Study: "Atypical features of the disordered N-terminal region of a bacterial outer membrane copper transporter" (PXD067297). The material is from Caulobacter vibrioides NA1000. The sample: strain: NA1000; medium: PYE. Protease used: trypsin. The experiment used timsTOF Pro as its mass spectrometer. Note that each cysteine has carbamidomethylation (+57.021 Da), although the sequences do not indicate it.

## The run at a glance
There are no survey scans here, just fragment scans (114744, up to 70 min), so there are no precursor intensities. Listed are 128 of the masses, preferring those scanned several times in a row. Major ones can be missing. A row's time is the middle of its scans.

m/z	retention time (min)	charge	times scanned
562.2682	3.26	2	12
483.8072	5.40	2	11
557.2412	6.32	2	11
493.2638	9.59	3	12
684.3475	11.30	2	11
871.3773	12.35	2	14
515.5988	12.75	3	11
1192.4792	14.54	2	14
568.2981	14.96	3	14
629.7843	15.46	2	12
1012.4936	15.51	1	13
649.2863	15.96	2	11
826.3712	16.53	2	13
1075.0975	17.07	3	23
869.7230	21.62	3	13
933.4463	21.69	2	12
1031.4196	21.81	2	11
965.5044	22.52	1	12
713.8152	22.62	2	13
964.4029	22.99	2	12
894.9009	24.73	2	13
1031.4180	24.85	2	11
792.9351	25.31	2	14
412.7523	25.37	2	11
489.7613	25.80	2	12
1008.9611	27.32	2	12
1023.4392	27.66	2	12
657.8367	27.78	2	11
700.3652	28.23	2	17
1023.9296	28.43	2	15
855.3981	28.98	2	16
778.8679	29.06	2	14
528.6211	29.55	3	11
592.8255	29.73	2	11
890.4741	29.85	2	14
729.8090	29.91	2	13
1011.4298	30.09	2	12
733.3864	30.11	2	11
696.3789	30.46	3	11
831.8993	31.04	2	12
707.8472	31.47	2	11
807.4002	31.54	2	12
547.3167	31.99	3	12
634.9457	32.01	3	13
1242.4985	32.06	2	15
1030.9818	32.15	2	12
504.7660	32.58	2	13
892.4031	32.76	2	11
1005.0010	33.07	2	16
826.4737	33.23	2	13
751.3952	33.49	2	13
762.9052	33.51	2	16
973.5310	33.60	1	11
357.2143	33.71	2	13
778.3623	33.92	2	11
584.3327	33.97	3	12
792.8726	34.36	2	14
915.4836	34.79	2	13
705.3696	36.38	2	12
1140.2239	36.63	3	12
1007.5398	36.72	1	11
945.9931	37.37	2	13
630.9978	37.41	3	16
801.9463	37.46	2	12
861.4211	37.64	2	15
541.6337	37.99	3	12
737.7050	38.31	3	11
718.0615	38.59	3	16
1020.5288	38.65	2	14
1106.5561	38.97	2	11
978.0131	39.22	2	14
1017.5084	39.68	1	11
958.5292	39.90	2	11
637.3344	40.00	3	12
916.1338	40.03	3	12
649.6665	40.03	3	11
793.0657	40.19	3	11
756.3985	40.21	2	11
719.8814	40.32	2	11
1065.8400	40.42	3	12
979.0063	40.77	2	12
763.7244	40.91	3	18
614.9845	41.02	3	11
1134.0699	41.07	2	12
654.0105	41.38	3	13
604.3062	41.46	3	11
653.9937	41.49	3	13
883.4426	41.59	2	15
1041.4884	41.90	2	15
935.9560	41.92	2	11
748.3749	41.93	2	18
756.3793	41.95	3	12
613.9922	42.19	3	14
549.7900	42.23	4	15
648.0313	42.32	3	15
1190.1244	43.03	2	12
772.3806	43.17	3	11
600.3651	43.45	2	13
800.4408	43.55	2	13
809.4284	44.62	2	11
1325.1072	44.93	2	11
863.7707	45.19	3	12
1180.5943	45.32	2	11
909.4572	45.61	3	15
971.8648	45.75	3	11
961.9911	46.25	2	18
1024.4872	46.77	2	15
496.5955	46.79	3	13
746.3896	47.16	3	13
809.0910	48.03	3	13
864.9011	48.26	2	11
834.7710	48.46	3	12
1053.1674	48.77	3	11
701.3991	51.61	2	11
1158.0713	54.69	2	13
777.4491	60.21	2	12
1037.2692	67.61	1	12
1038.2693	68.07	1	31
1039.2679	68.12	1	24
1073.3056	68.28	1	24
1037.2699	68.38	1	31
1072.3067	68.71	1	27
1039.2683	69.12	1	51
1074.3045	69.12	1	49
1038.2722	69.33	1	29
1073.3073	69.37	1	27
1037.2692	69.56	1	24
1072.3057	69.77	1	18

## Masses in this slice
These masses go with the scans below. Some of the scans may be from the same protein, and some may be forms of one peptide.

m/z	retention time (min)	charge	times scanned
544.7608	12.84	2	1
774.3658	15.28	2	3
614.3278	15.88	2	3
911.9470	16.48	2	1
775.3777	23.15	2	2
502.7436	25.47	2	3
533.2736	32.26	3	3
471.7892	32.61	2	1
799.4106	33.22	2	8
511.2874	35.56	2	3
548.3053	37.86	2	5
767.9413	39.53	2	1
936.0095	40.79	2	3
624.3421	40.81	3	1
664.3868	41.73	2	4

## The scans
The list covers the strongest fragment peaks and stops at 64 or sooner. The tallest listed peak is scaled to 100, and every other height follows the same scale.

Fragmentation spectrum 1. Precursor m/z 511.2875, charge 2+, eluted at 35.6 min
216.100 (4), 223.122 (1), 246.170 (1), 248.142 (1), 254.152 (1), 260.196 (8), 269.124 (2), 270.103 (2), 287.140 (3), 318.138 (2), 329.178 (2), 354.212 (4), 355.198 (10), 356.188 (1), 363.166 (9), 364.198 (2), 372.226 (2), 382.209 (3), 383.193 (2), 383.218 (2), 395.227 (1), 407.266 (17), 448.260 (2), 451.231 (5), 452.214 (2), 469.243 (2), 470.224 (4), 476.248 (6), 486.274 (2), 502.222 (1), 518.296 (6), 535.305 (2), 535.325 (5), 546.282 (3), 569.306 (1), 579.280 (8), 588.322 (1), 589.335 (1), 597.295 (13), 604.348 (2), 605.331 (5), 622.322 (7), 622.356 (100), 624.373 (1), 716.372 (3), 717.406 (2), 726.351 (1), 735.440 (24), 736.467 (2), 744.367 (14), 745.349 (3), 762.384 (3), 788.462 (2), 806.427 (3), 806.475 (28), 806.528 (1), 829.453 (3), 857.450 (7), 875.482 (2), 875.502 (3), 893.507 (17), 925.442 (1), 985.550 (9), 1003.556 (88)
Shortlist:
#1 QSAISQFLK: 99%
From: non-specific protein-tyrosine kinase (CCNA_00163, A0A0H3C4L4)
Peak labels:
216.100 4 b2
223.122 1 ?
246.170 1 ?
248.142 1 ?
254.152 1 ?
260.196 8 y2
269.124 2 b3-H2O
270.103 2 b3-NH3
287.140 3 b3
318.138 2 ?
329.178 2 ?
354.212 4 ?
355.198 10 ?
356.188 1 ?
363.166 9 int. SQF
364.198 2 ?
372.226 2 ?
382.209 3 b4-H2O
383.193 2 b4-NH3
383.218 2 ?
395.227 1 y7-NH3++
407.266 17 y3
448.260 2 ?
451.231 5 ?
452.214 2 ?
469.243 2 b5-H2O
470.224 4 b5-NH3
476.248 6 int. ISQF
486.274 2 ?
502.222 1 ?
518.296 6 y4-NH3
535.305 2 ?
535.325 5 y4
546.282 3 ?
569.306 1 ?
579.280 8 ?
588.322 1 ?
589.335 1 ?
597.295 13 b6-H2O
604.348 2 y5-H2O
605.331 5 y5-NH3
622.322 7 ?
622.356 100 y5
624.373 1 ?
716.372 3 ?
717.406 2 ?
726.351 1 ?
735.440 24 y6
736.467 2 ?
744.367 14 b7-H2O
745.349 3 b7-NH3
762.384 3 b7
788.462 2 y7-H2O
806.427 3 ?
806.475 28 y7
806.528 1 ?
829.453 3 ?
857.450 7 b8-H2O
875.482 2 ?
875.502 3 y8-H2O
893.507 17 y8
925.442 1 ?
985.550 9 ?
1003.556 88 ?

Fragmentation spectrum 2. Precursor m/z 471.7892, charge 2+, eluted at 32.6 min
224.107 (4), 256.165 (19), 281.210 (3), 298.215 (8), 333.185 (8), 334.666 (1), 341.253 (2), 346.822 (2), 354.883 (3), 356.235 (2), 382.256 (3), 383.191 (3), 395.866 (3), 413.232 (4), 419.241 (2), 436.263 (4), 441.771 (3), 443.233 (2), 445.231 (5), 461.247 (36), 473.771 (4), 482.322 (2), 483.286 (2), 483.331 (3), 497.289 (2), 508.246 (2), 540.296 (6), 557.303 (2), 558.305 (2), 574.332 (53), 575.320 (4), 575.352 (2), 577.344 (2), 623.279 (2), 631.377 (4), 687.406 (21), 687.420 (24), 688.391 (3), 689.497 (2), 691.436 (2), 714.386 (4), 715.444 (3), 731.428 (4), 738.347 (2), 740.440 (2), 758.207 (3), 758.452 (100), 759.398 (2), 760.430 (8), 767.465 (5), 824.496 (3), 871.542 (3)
Shortlist:
#1 ALALLQGTR: 99%
From: non-specific protein-tyrosine kinase (CCNA_00163, A0A0H3C4L4)
Peak labels:
224.107 4 ?
256.165 19 b3
281.210 3 ?
298.215 8 ?
333.185 8 y3
334.666 1 ?
341.253 2 ?
346.822 2 ?
354.883 3 ?
356.235 2 ?
382.256 3 ?
383.191 3 ?
395.866 3 ?
413.232 4 ?
419.241 2 ?
436.263 4 y8++
441.771 3 ?
443.233 2 y4-H2O
445.231 5 ?
461.247 36 y4
473.771 4 ?
482.322 2 ?
483.286 2 ?
483.331 3 ?
497.289 2 ?
508.246 2 ?
540.296 6 ?
557.303 2 y5-NH3
558.305 2 ?
574.332 53 y5
575.320 4 ?
575.352 2 ?
577.344 2 ?
623.279 2 ?
631.377 4 ?
687.406 21 ?
687.420 24 y6
688.391 3 ?
689.497 2 ?
691.436 2 ?
714.386 4 ?
715.444 3 ?
731.428 4 ?
738.347 2 ?
740.440 2 y7-H2O
758.207 3 ?
758.452 100 y7
759.398 2 ?
760.430 8 ?
767.465 5 ?
824.496 3 ?
871.542 3 y8

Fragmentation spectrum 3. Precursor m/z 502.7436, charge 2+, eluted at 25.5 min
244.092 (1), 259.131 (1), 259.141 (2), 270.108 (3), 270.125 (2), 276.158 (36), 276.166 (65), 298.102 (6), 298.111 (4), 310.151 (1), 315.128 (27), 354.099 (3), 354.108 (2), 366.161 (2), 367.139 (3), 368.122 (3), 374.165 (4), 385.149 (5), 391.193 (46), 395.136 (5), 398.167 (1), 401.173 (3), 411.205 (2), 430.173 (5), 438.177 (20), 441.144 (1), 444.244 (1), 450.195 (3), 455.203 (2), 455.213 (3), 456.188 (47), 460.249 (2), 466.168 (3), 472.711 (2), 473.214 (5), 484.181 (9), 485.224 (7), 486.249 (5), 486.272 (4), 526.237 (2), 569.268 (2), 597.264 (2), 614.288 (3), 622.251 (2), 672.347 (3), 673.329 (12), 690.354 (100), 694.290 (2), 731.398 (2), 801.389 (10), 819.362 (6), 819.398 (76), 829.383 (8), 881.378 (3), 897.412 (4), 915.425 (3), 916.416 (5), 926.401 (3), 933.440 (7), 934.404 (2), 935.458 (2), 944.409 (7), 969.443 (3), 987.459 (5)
Shortlist:
#1 ANEWLDTR: 99%
From: non-specific protein-tyrosine kinase (CCNA_00163, A0A0H3C4L4)
Peak labels:
244.092 1 int. NE
259.131 1 ?
259.141 2 y2-NH3
270.108 3 ?
270.125 2 ?
276.158 36 ?
276.166 65 y2
298.102 6 b3-NH3
298.111 4 ?
310.151 1 ?
315.128 27 b3
354.099 3 ?
354.108 2 ?
366.161 2 ?
367.139 3 ?
368.122 3 ?
374.165 4 y3-NH3
385.149 5 ?
391.193 46 y3
395.136 5 ?
398.167 1 ?
401.173 3 ?
411.205 2 ?
430.173 5 int. NEW
438.177 20 ?
441.144 1 ?
444.244 1 ?
450.195 3 ?
455.203 2 ?
455.213 3 ?
456.188 47 ?
460.249 2 ?
466.168 3 ?
472.711 2 ?
473.214 5 ?
484.181 9 b4-NH3
485.224 7 ?
486.249 5 ?
486.272 4 ?
526.237 2 ?
569.268 2 ?
597.264 2 b5-NH3
614.288 3 b5
622.251 2 ?
672.347 3 y5-H2O
673.329 12 y5-NH3
690.354 100 y5
694.290 2 ?
731.398 2 ?
801.389 10 y6-H2O
819.362 6 ?
819.398 76 y6
829.383 8 ?
881.378 3 ?
897.412 4 ?
915.425 3 y7-H2O
916.416 5 y7-NH3
926.401 3 ?
933.440 7 y7
934.404 2 ?
935.458 2 ?
944.409 7 ?
969.443 3 ?
987.459 5 ?

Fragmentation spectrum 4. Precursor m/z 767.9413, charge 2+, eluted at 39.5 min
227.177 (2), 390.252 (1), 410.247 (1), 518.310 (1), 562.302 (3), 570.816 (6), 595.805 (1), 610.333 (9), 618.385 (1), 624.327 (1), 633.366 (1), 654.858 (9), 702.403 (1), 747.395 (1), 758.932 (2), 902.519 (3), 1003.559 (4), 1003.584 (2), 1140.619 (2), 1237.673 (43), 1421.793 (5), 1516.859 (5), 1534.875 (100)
Shortlist:
#1 ILAPHTDAVVMLVR: 99%
From: non-specific protein-tyrosine kinase (CCNA_00163, A0A0H3C4L4)
Peak labels:
227.177 2 b2
390.252 1 ?
410.247 1 ?
518.310 1 y4
562.302 3 y10-NH3++
570.816 6 y10++
595.805 1 ?
610.333 9 y11-H2O++
618.385 1 ?
624.327 1 ?
633.366 1 b6
654.858 9 y12++
702.403 1 y13-H2O++
747.395 1 ?
758.932 2 precursor-H2O++
902.519 3 y8
1003.559 4 y9
1003.584 2 ?
1140.619 2 y10
1237.673 43 y11
1421.793 5 y13
1516.859 5 ?
1534.875 100 precursor

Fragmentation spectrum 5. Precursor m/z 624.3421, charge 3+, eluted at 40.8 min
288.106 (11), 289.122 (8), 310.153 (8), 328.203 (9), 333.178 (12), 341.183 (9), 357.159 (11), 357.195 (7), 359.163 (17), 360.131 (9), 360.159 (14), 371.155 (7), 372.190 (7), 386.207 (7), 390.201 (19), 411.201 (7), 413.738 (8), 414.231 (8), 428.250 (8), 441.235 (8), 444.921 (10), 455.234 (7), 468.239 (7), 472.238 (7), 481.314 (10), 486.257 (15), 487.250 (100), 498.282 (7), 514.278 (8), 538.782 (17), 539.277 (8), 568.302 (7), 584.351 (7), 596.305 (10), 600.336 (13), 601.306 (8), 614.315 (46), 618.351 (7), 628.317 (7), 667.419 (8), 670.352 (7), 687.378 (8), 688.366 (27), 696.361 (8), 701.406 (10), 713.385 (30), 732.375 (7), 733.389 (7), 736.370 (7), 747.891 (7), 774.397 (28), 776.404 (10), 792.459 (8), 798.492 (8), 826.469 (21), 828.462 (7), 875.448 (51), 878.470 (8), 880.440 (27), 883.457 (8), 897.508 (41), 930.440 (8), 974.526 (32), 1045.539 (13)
Shortlist:
#1 VGETVQVIAVTSSLPGEGK: 99%
From: non-specific protein-tyrosine kinase (CCNA_00163, A0A0H3C4L4)
Peak labels:
288.106 11 ?
289.122 8 ?
310.153 8 ?
328.203 9 ?
333.178 12 y3
341.183 9 ?
357.159 11 ?
357.195 7 ?
359.163 17 ?
360.131 9 ?
360.159 14 ?
371.155 7 ?
372.190 7 y4-H2O
386.207 7 ?
390.201 19 y4
411.201 7 ?
413.738 8 ?
414.231 8 ?
428.250 8 int. TVQV
441.235 8 ?
444.921 10 ?
455.234 7 ?
468.239 7 ?
472.238 7 ?
481.314 10 ?
486.257 15 b5
487.250 100 y5
498.282 7 ?
514.278 8 y11-H2O++
538.782 17 ?
539.277 8 ?
568.302 7 ?
584.351 7 ?
596.305 10 b6-H2O
600.336 13 y6
601.306 8 ?
614.315 46 b6
618.351 7 ?
628.317 7 ?
667.419 8 ?
670.352 7 y7-NH3
687.378 8 y7
688.366 27 ?
696.361 8 b7-NH3
701.406 10 ?
713.385 30 b7
732.375 7 ?
733.389 7 ?
736.370 7 ?
747.891 7 ?
774.397 28 y8
776.404 10 ?
792.459 8 ?
798.492 8 ?
826.469 21 b8
828.462 7 ?
875.448 51 y9
878.470 8 ?
880.440 27 ?
883.457 8 ?
897.508 41 b9
930.440 8 ?
974.526 32 y10
1045.539 13 ?

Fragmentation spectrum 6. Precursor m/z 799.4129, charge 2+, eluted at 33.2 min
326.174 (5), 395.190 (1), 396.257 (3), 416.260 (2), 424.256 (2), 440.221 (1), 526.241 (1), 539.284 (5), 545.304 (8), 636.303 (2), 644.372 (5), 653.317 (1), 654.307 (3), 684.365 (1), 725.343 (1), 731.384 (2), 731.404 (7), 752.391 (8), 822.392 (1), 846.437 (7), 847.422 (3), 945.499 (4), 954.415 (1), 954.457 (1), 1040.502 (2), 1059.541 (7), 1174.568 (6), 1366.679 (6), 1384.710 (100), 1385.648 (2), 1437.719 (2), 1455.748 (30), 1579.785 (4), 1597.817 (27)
Shortlist:
#1 AAAPLDNVDSVELQR: 99%
From: non-specific protein-tyrosine kinase (CCNA_00163, A0A0H3C4L4)
Peak labels:
326.174 5 int. PLD
395.190 1 ?
396.257 3 a5
416.260 2 y3
424.256 2 b5
440.221 1 ?
526.241 1 ?
539.284 5 b6
545.304 8 y4
636.303 2 b7-NH3
644.372 5 y5
653.317 1 b7
654.307 3 int. PLDNVD
684.365 1 ?
725.343 1 ?
731.384 2 ?
731.404 7 y6
752.391 8 b8
822.392 1 ?
846.437 7 y7
847.422 3 ?
945.499 4 y8
954.415 1 ?
954.457 1 b10
1040.502 2 ?
1059.541 7 y9
1174.568 6 y10
1366.679 6 y12-H2O
1384.710 100 y12
1385.648 2 ?
1437.719 2 y13-H2O
1455.748 30 y13
1579.785 4 ?
1597.817 27 precursor

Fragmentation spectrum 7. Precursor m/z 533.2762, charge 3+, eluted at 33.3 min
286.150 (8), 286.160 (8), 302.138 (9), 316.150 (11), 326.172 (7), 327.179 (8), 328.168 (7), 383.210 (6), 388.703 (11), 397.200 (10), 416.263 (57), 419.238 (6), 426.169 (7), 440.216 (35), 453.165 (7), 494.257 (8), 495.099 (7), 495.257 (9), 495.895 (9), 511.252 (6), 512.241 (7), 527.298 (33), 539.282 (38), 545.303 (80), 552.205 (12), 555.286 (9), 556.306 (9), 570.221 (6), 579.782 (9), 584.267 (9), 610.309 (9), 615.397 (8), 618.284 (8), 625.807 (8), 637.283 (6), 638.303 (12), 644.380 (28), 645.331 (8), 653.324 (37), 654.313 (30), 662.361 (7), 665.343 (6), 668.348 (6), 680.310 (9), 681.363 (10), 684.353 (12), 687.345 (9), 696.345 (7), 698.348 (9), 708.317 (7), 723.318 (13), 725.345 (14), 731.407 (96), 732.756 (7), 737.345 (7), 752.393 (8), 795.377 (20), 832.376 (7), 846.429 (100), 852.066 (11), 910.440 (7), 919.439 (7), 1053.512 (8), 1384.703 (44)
The same neutral mass as scan 6, in a different charge state and at about the same time. The peaks in common include that scan's b6, b7, b8, y3, y4, y6, y7 and y12.
Shortlist:
#1 AAAPLDNVDSVELQR: 99%
From: non-specific protein-tyrosine kinase (CCNA_00163, A0A0H3C4L4)
Peak labels:
286.150 8 y2-NH3
286.160 8 ?
302.138 9 ?
316.150 11 int. SVE
326.172 7 int. PLD
327.179 8 ?
328.168 7 ?
383.210 6 ?
388.703 11 ?
397.200 10 ?
416.263 57 y3
419.238 6 ?
426.169 7 ?
440.216 35 int. PLDN
453.165 7 ?
494.257 8 ?
495.099 7 ?
495.257 9 ?
495.895 9 ?
511.252 6 ?
512.241 7 ?
527.298 33 y4-H2O
539.282 38 b6
545.303 80 y4
552.205 12 ?
555.286 9 ?
556.306 9 ?
570.221 6 ?
579.782 9 ?
584.267 9 ?
610.309 9 ?
615.397 8 ?
618.284 8 ?
625.807 8 ?
637.283 6 ?
638.303 12 ?
644.380 28 ?
645.331 8 ?
653.324 37 b7
654.313 30 int. PLDNVD
662.361 7 ?
665.343 6 ?
668.348 6 ?
680.310 9 ?
681.363 10 ?
684.353 12 ?
687.345 9 ?
696.345 7 ?
698.348 9 ?
708.317 7 ?
723.318 13 ?
725.345 14 ?
731.407 96 y6
732.756 7 ?
737.345 7 ?
752.393 8 b8
795.377 20 ?
832.376 7 ?
846.429 100 y7
852.066 11 ?
910.440 7 ?
919.439 7 ?
1053.512 8 b11
1384.703 44 y12

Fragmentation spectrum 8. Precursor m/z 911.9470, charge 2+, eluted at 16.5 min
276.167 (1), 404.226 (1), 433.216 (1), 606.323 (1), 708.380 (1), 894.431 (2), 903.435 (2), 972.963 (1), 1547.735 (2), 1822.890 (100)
Shortlist:
#1 FKQTTTQEGIEQADAR: 60%
From: non-specific protein-tyrosine kinase (CCNA_00163, A0A0H3C4L4), if the peptide is right
Peak labels:
276.167 1 b2
404.226 1 b3
433.216 1 ?
606.323 1 b5
708.380 1 ?
894.431 2 ?
903.435 2 precursor-NH3++
972.963 1 ?
1547.735 2 y14
1822.890 100 precursor

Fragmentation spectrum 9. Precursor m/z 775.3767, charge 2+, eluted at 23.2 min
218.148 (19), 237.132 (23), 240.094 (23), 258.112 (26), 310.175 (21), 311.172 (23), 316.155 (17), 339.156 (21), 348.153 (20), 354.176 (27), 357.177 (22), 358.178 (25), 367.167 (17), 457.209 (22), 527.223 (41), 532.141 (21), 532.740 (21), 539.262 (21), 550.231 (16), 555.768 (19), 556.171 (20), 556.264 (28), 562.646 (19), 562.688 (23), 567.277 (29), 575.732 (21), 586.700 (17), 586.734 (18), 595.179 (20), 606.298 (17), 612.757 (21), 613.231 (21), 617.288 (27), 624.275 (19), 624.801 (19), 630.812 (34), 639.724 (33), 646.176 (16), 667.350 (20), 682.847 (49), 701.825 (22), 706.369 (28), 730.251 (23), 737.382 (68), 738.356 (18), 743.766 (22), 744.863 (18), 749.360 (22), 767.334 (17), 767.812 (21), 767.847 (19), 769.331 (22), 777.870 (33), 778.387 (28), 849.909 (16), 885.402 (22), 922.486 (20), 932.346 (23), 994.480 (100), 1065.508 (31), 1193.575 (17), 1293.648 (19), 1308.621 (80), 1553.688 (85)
Shortlist:
#1 EQVQAADAAVQQ(+0.98)YK: 55%
#2 EQVQAADAAVQ(+0.98)QYK: 40%
From: non-specific protein-tyrosine kinase (CCNA_00163, A0A0H3C4L4)
Peak labels for the first candidate:
218.148 19 ?
237.132 23 ?
240.094 23 b2-H2O
258.112 26 b2
310.175 21 y2
311.172 23 ?
316.155 17 ?
339.156 21 ?
348.153 20 ?
354.176 27 ?
357.177 22 b3
358.178 25 ?
367.167 17 ?
457.209 22 ?
527.223 41 ?
532.141 21 ?
532.740 21 ?
539.262 21 ?
550.231 16 ?
555.768 19 ?
556.171 20 ?
556.264 28 b5
562.646 19 ?
562.688 23 ?
567.277 29 y4
575.732 21 ?
586.700 17 ?
586.734 18 ?
595.179 20 ?
606.298 17 ?
612.757 21 ?
613.231 21 ?
617.288 27 ?
624.275 19 ?
624.801 19 ?
630.812 34 ?
639.724 33 ?
646.176 16 ?
667.350 20 ?
682.847 49 ?
701.825 22 ?
706.369 28 ?
730.251 23 ?
737.382 68 y6
738.356 18 ?
743.766 22 ?
744.863 18 ?
749.360 22 ?
767.334 17 ?
767.812 21 ?
767.847 19 ?
769.331 22 ?
777.870 33 ?
778.387 28 ?
849.909 16 ?
885.402 22 ?
922.486 20 ?
932.346 23 ?
994.480 100 y9
1065.508 31 y10
1193.575 17 y11
1293.648 19 ?
1308.621 80 ?
1553.688 85 ?

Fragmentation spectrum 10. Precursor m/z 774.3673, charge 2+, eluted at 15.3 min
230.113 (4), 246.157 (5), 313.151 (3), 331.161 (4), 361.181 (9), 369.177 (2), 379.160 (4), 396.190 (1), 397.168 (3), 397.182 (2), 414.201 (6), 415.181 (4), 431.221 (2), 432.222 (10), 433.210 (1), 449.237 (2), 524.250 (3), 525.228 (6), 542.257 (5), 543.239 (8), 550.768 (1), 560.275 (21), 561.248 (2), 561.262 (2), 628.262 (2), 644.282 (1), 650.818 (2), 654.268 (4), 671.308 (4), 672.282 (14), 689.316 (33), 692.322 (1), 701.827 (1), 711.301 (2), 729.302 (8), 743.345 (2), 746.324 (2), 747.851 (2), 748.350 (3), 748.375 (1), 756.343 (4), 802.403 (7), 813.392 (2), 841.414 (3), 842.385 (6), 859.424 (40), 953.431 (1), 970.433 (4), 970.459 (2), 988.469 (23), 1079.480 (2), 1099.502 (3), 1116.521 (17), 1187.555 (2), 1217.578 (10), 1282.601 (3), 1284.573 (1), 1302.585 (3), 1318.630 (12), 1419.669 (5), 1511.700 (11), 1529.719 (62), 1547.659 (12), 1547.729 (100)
Shortlist:
#1 QTTTQEGIEQADAR: 99%
From: non-specific protein-tyrosine kinase (CCNA_00163, A0A0H3C4L4)
Peak labels:
230.113 4 b2
246.157 5 y2
313.151 3 b3-H2O
331.161 4 b3
361.181 9 y3
369.177 2 ?
379.160 4 ?
396.190 1 ?
397.168 3 ?
397.182 2 ?
414.201 6 b4-H2O
415.181 4 b4-NH3
431.221 2 ?
432.222 10 y4
433.210 1 ?
449.237 2 ?
524.250 3 ?
525.228 6 ?
542.257 5 b5-H2O
543.239 8 b5-NH3
550.768 1 ?
560.275 21 b5
561.248 2 ?
561.262 2 ?
628.262 2 ?
644.282 1 ?
650.818 2 y12-H2O++
654.268 4 ?
671.308 4 b6-H2O
672.282 14 b6-NH3
689.316 33 b6
692.322 1 ?
701.827 1 y13-NH3++
711.301 2 ?
729.302 8 b7-NH3
743.345 2 ?
746.324 2 b7
747.851 2 ?
748.350 3 ?
748.375 1 ?
756.343 4 ?
802.403 7 y7
813.392 2 ?
841.414 3 b8-H2O
842.385 6 b8-NH3
859.424 40 b8
953.431 1 ?
970.433 4 ?
970.459 2 b9-H2O
988.469 23 b9
1079.480 2 ?
1099.502 3 b10-NH3
1116.521 17 b10
1187.555 2 b11
1217.578 10 y11
1282.601 3 ?
1284.573 1 b12-H2O
1302.585 3 b12
1318.630 12 y12
1419.669 5 y13
1511.700 11 ?
1529.719 62 ?
1547.659 12 ?
1547.729 100 precursor

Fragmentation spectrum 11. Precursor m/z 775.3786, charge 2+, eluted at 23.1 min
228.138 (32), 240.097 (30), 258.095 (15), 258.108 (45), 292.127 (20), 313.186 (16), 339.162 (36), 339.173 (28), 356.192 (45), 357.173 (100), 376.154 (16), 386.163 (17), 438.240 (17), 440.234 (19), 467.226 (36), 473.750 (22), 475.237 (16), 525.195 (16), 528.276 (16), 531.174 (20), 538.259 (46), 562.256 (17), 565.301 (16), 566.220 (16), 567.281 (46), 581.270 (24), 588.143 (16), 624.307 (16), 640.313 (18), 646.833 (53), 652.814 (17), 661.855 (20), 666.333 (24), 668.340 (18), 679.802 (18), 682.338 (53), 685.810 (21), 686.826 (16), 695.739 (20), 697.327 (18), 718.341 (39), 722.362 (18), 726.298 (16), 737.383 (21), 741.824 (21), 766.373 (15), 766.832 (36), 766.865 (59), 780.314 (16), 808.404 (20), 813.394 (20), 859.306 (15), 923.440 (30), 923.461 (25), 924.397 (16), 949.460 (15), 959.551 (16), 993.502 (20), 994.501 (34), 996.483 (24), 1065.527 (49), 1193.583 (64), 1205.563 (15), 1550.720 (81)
Shortlist:
#1 EQVQAADAAVQ(+0.98)QYK: 85%
#2 EQVQAADAAVQQ(+0.98)YK: 10%
From: non-specific protein-tyrosine kinase (CCNA_00163, A0A0H3C4L4)
Peak labels for the first candidate:
228.138 32 ?
240.097 30 b2-H2O
258.095 15 ?
258.108 45 b2
292.127 20 int. QY
313.186 16 ?
339.162 36 b3-H2O
339.173 28 ?
356.192 45 int. QVQ
357.173 100 b3
376.154 16 ?
386.163 17 ?
438.240 17 y3
440.234 19 ?
467.226 36 b4-H2O
473.750 22 ?
475.237 16 ?
525.195 16 ?
528.276 16 ?
531.174 20 ?
538.259 46 b5-H2O
562.256 17 ?
565.301 16 ?
566.220 16 ?
567.281 46 y4
581.270 24 ?
588.143 16 ?
624.307 16 ?
640.313 18 ?
646.833 53 y12++
652.814 17 ?
661.855 20 ?
666.333 24 y5
668.340 18 ?
679.802 18 ?
682.338 53 ?
685.810 21 ?
686.826 16 ?
695.739 20 ?
697.327 18 ?
718.341 39 ?
722.362 18 ?
726.298 16 ?
737.383 21 y6
741.824 21 ?
766.373 15 precursor-H2O++
766.832 36 ?
766.865 59 precursor-NH3++
780.314 16 ?
808.404 20 y7
813.394 20 ?
859.306 15 ?
923.440 30 y8
923.461 25 ?
924.397 16 ?
949.460 15 ?
959.551 16 ?
993.502 20 ?
994.501 34 y9
996.483 24 ?
1065.527 49 y10
1193.583 64 y11
1205.563 15 ?
1550.720 81 ?

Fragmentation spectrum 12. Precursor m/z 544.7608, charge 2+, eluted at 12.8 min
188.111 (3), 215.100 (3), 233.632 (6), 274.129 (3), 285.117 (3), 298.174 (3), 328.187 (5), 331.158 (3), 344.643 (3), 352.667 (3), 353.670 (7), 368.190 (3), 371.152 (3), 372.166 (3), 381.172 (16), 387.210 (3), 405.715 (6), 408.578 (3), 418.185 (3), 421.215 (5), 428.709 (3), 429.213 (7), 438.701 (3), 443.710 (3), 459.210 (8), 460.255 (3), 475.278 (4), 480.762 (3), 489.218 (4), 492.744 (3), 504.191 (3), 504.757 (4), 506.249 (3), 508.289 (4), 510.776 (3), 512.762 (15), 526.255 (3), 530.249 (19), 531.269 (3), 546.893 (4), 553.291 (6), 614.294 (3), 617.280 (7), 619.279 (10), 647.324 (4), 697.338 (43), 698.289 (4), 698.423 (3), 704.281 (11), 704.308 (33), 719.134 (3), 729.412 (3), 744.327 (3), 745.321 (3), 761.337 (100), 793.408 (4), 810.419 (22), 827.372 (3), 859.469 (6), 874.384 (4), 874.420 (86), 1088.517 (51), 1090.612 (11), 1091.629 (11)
Shortlist:
#1 DVLGSSAM(+15.99)HR: 99%
From: non-specific protein-tyrosine kinase (CCNA_00163, A0A0H3C4L4)
Peak labels:
188.111 3 ?
215.100 3 b2
233.632 6 ?
274.129 3 ?
285.117 3 ?
298.174 3 ?
328.187 5 b3
331.158 3 ?
344.643 3 ?
352.667 3 y6++
353.670 7 ?
368.190 3 ?
371.152 3 ?
372.166 3 y7-H2O++
381.172 16 y7++
387.210 3 ?
405.715 6 ?
408.578 3 ?
418.185 3 ?
421.215 5 ?
428.709 3 y8-H2O++
429.213 7 ?
438.701 3 ?
443.710 3 ?
459.210 8 y3
460.255 3 ?
475.278 4 ?
480.762 3 ?
489.218 4 ?
492.744 3 ?
504.191 3 ?
504.757 4 ?
506.249 3 ?
508.289 4 ?
510.776 3 ?
512.762 15 precursor-CH4SO++
526.255 3 ?
530.249 19 y4
531.269 3 ?
546.893 4 ?
553.291 6 ?
614.294 3 ?
617.280 7 y5
619.279 10 ?
647.324 4 ?
697.338 43 y7-CH4SO
698.289 4 ?
698.423 3 ?
704.281 11 ?
704.308 33 y6
719.134 3 ?
729.412 3 ?
744.327 3 ?
745.321 3 ?
761.337 100 y7
793.408 4 ?
810.419 22 y8-CH4SO
827.372 3 ?
859.469 6 ?
874.384 4 ?
874.420 86 y8
1088.517 51 precursor
1090.612 11 ?
1091.629 11 ?

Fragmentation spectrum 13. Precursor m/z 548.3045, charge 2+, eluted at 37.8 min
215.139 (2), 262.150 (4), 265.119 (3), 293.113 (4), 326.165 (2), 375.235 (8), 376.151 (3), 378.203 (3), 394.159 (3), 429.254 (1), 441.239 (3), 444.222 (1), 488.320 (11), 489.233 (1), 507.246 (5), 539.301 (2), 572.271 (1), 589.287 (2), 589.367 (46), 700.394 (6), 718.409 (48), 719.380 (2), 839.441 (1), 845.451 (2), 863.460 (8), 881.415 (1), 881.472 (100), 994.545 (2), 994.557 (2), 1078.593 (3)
Shortlist:
#1 TLYETLLSR: 99%
From: non-specific protein-tyrosine kinase (CCNA_00163, A0A0H3C4L4)
Peak labels:
215.139 2 b2
262.150 4 y2
265.119 3 int. YE-CO
293.113 4 int. YE
326.165 2 ?
375.235 8 y3
376.151 3 int. YET-H2O
378.203 3 b3
394.159 3 int. YET
429.254 1 ?
441.239 3 y7++
444.222 1 ?
488.320 11 y4
489.233 1 b4-H2O
507.246 5 b4
539.301 2 precursor-H2O++
572.271 1 ?
589.287 2 ?
589.367 46 y5
700.394 6 y6-H2O
718.409 48 y6
719.380 2 ?
839.441 1 ?
845.451 2 ?
863.460 8 y7-H2O
881.415 1 ?
881.472 100 y7
994.545 2 ?
994.557 2 y8
1078.593 3 ?

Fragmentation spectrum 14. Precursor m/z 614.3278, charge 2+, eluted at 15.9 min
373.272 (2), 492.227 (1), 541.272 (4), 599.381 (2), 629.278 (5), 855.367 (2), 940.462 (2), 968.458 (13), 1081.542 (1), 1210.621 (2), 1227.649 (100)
Shortlist:
#1 YGDRHPELLK: 99%
From: non-specific protein-tyrosine kinase (CCNA_00163, A0A0H3C4L4)
Peak labels:
373.272 2 ?
492.227 1 b4
541.272 4 b9++
599.381 2 y5
629.278 5 b5
855.367 2 b7
940.462 2 a8
968.458 13 b8
1081.542 1 b9
1210.621 2 ?
1227.649 100 precursor

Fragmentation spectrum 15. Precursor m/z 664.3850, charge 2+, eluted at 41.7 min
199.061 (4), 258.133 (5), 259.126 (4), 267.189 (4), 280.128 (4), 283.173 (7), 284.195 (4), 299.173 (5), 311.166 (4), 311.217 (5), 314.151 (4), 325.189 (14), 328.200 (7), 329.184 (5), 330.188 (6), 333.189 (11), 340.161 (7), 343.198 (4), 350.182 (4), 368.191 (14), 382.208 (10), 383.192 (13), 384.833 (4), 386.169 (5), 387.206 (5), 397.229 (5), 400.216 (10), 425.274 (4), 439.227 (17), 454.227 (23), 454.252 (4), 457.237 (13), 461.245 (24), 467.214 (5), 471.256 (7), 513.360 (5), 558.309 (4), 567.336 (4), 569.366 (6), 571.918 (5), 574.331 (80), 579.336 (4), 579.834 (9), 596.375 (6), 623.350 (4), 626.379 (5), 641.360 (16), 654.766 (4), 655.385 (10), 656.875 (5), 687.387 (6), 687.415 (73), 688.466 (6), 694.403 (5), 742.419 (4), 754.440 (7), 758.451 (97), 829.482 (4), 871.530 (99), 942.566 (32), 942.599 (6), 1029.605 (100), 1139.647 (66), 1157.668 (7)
Against scan 2, the neutral mass is about 385.19 Da heavier. The peaks in common include that scan's y3, y4, y5, y6, y7 and y8. Shifted by that mass: scan 2's b3 to 641.360 (b7 here).
Shortlist:
#1 AVQSALALLQGTR: 99%
From: non-specific protein-tyrosine kinase (CCNA_00163, A0A0H3C4L4)
Peak labels:
199.061 4 ?
258.133 5 ?
259.126 4 ?
267.189 4 ?
280.128 4 ?
283.173 7 ?
284.195 4 ?
299.173 5 b3
311.166 4 ?
311.217 5 ?
314.151 4 ?
325.189 14 ?
328.200 7 ?
329.184 5 ?
330.188 6 ?
333.189 11 y3
340.161 7 ?
343.198 4 int. SALA
350.182 4 ?
368.191 14 b4-H2O
382.208 10 ?
383.192 13 ?
384.833 4 ?
386.169 5 ?
387.206 5 ?
397.229 5 ?
400.216 10 int. QSAL
425.274 4 ?
439.227 17 b5-H2O
454.227 23 ?
454.252 4 ?
457.237 13 b5
461.245 24 y4
467.214 5 ?
471.256 7 ?
513.360 5 ?
558.309 4 ?
567.336 4 ?
569.366 6 ?
571.918 5 ?
574.331 80 y5
579.336 4 y11++
579.834 9 ?
596.375 6 ?
623.350 4 b7-H2O
626.379 5 ?
641.360 16 b7
654.766 4 ?
655.385 10 precursor-H2O++
656.875 5 ?
687.387 6 ?
687.415 73 y6
688.466 6 ?
694.403 5 ?
742.419 4 ?
754.440 7 b8
758.451 97 y7
829.482 4 ?
871.530 99 y8
942.566 32 y9
942.599 6 ?
1029.605 100 y10
1139.647 66 y11-H2O
1157.668 7 y11

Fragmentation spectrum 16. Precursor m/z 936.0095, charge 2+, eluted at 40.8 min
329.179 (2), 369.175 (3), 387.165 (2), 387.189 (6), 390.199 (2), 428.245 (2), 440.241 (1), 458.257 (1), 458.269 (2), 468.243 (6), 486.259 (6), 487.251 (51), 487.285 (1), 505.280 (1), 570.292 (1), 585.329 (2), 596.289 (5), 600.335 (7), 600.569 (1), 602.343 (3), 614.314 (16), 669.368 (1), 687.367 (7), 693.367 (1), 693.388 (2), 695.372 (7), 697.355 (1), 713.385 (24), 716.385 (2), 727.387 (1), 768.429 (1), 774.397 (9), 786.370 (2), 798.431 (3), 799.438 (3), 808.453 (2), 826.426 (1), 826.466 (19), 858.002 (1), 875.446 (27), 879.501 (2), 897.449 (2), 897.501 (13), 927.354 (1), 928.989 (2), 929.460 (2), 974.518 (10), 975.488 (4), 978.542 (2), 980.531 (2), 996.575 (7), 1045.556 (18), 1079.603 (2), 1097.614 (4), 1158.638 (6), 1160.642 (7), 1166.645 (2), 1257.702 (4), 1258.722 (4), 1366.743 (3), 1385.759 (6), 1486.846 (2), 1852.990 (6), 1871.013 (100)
Same neutral mass as scan 5, at another charge and at about the same time. Recurring here: that scan's b9, y4, y5, y6, y7, y8, y9 and y10.
Shortlist:
#1 VGETVQVIAVTSSLPGEGK: 99%
From: non-specific protein-tyrosine kinase (CCNA_00163, A0A0H3C4L4)
Peak labels:
329.179 2 int. TVQ
369.175 3 b4-H2O
387.165 2 ?
387.189 6 b4
390.199 2 y4
428.245 2 ?
440.241 1 ?
458.257 1 a5
458.269 2 ?
468.243 6 b5-H2O
486.259 6 b5
487.251 51 y5
487.285 1 ?
505.280 1 ?
570.292 1 ?
585.329 2 ?
596.289 5 ?
600.335 7 y6
600.569 1 ?
602.343 3 ?
614.314 16 b6
669.368 1 ?
687.367 7 y7
693.367 1 ?
693.388 2 y14++
695.372 7 b7-H2O
697.355 1 ?
713.385 24 b7
716.385 2 ?
727.387 1 ?
768.429 1 ?
774.397 9 y8
786.370 2 ?
798.431 3 ?
799.438 3 ?
808.453 2 b8-H2O
826.426 1 ?
826.466 19 b8
858.002 1 ?
875.446 27 y9
879.501 2 b9-H2O
897.449 2 ?
897.501 13 b9
927.354 1 ?
928.989 2 ?
929.460 2 ?
974.518 10 y10
975.488 4 ?
978.542 2 ?
980.531 2 ?
996.575 7 b10
1045.556 18 y11
1079.603 2 b11-H2O
1097.614 4 b11
1158.638 6 y12
1160.642 7 ?
1166.645 2 b12-H2O
1257.702 4 y13
1258.722 4 ?
1366.743 3 b14-H2O
1385.759 6 y14
1486.846 2 ?
1852.990 6 ?
1871.013 100 precursor

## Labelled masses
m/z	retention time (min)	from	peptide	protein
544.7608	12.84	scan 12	DVLGSSAM(+15.99)HR	non-specific protein-tyrosine kinase (A0A0H3C4L4)
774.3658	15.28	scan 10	QTTTQEGIEQADAR	non-specific protein-tyrosine kinase (A0A0H3C4L4)
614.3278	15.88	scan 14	YGDRHPELLK	non-specific protein-tyrosine kinase (A0A0H3C4L4)
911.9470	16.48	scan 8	FKQTTTQEGIEQADAR (uncertain)	non-specific protein-tyrosine kinase (A0A0H3C4L4), if the peptide is right
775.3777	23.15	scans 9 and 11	EQVQAADAAVQ(+0.98)QYK (site uncertain)	non-specific protein-tyrosine kinase (A0A0H3C4L4)
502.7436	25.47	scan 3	ANEWLDTR	non-specific protein-tyrosine kinase (A0A0H3C4L4)
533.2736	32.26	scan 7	AAAPLDNVDSVELQR	non-specific protein-tyrosine kinase (A0A0H3C4L4)
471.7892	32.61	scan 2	ALALLQGTR	non-specific protein-tyrosine kinase (A0A0H3C4L4)
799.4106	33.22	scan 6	AAAPLDNVDSVELQR	non-specific protein-tyrosine kinase (A0A0H3C4L4)
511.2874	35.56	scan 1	QSAISQFLK	non-specific protein-tyrosine kinase (A0A0H3C4L4)
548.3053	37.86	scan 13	TLYETLLSR	non-specific protein-tyrosine kinase (A0A0H3C4L4)
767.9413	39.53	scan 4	ILAPHTDAVVMLVR	non-specific protein-tyrosine kinase (A0A0H3C4L4)
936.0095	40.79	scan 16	VGETVQVIAVTSSLPGEGK	non-specific protein-tyrosine kinase (A0A0H3C4L4)
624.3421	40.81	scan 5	VGETVQVIAVTSSLPGEGK	non-specific protein-tyrosine kinase (A0A0H3C4L4)
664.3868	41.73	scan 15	AVQSALALLQGTR	non-specific protein-tyrosine kinase (A0A0H3C4L4)

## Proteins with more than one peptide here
- Scans 1, 2, 3, 4, 5, 6, 7, 9, 10, 11, 12, 13, 14, 15 and 16: 12 peptides of non-specific protein-tyrosine kinase (CCNA_00163, A0A0H3C4L4). These scans cover residues 139-153, 215-222, 228-241, 326-335, 405-413, 416-429, 538-556, 583-591, 633-642, 669-682 and 690-702 of its 739 residues. Scan 8 may belong here too.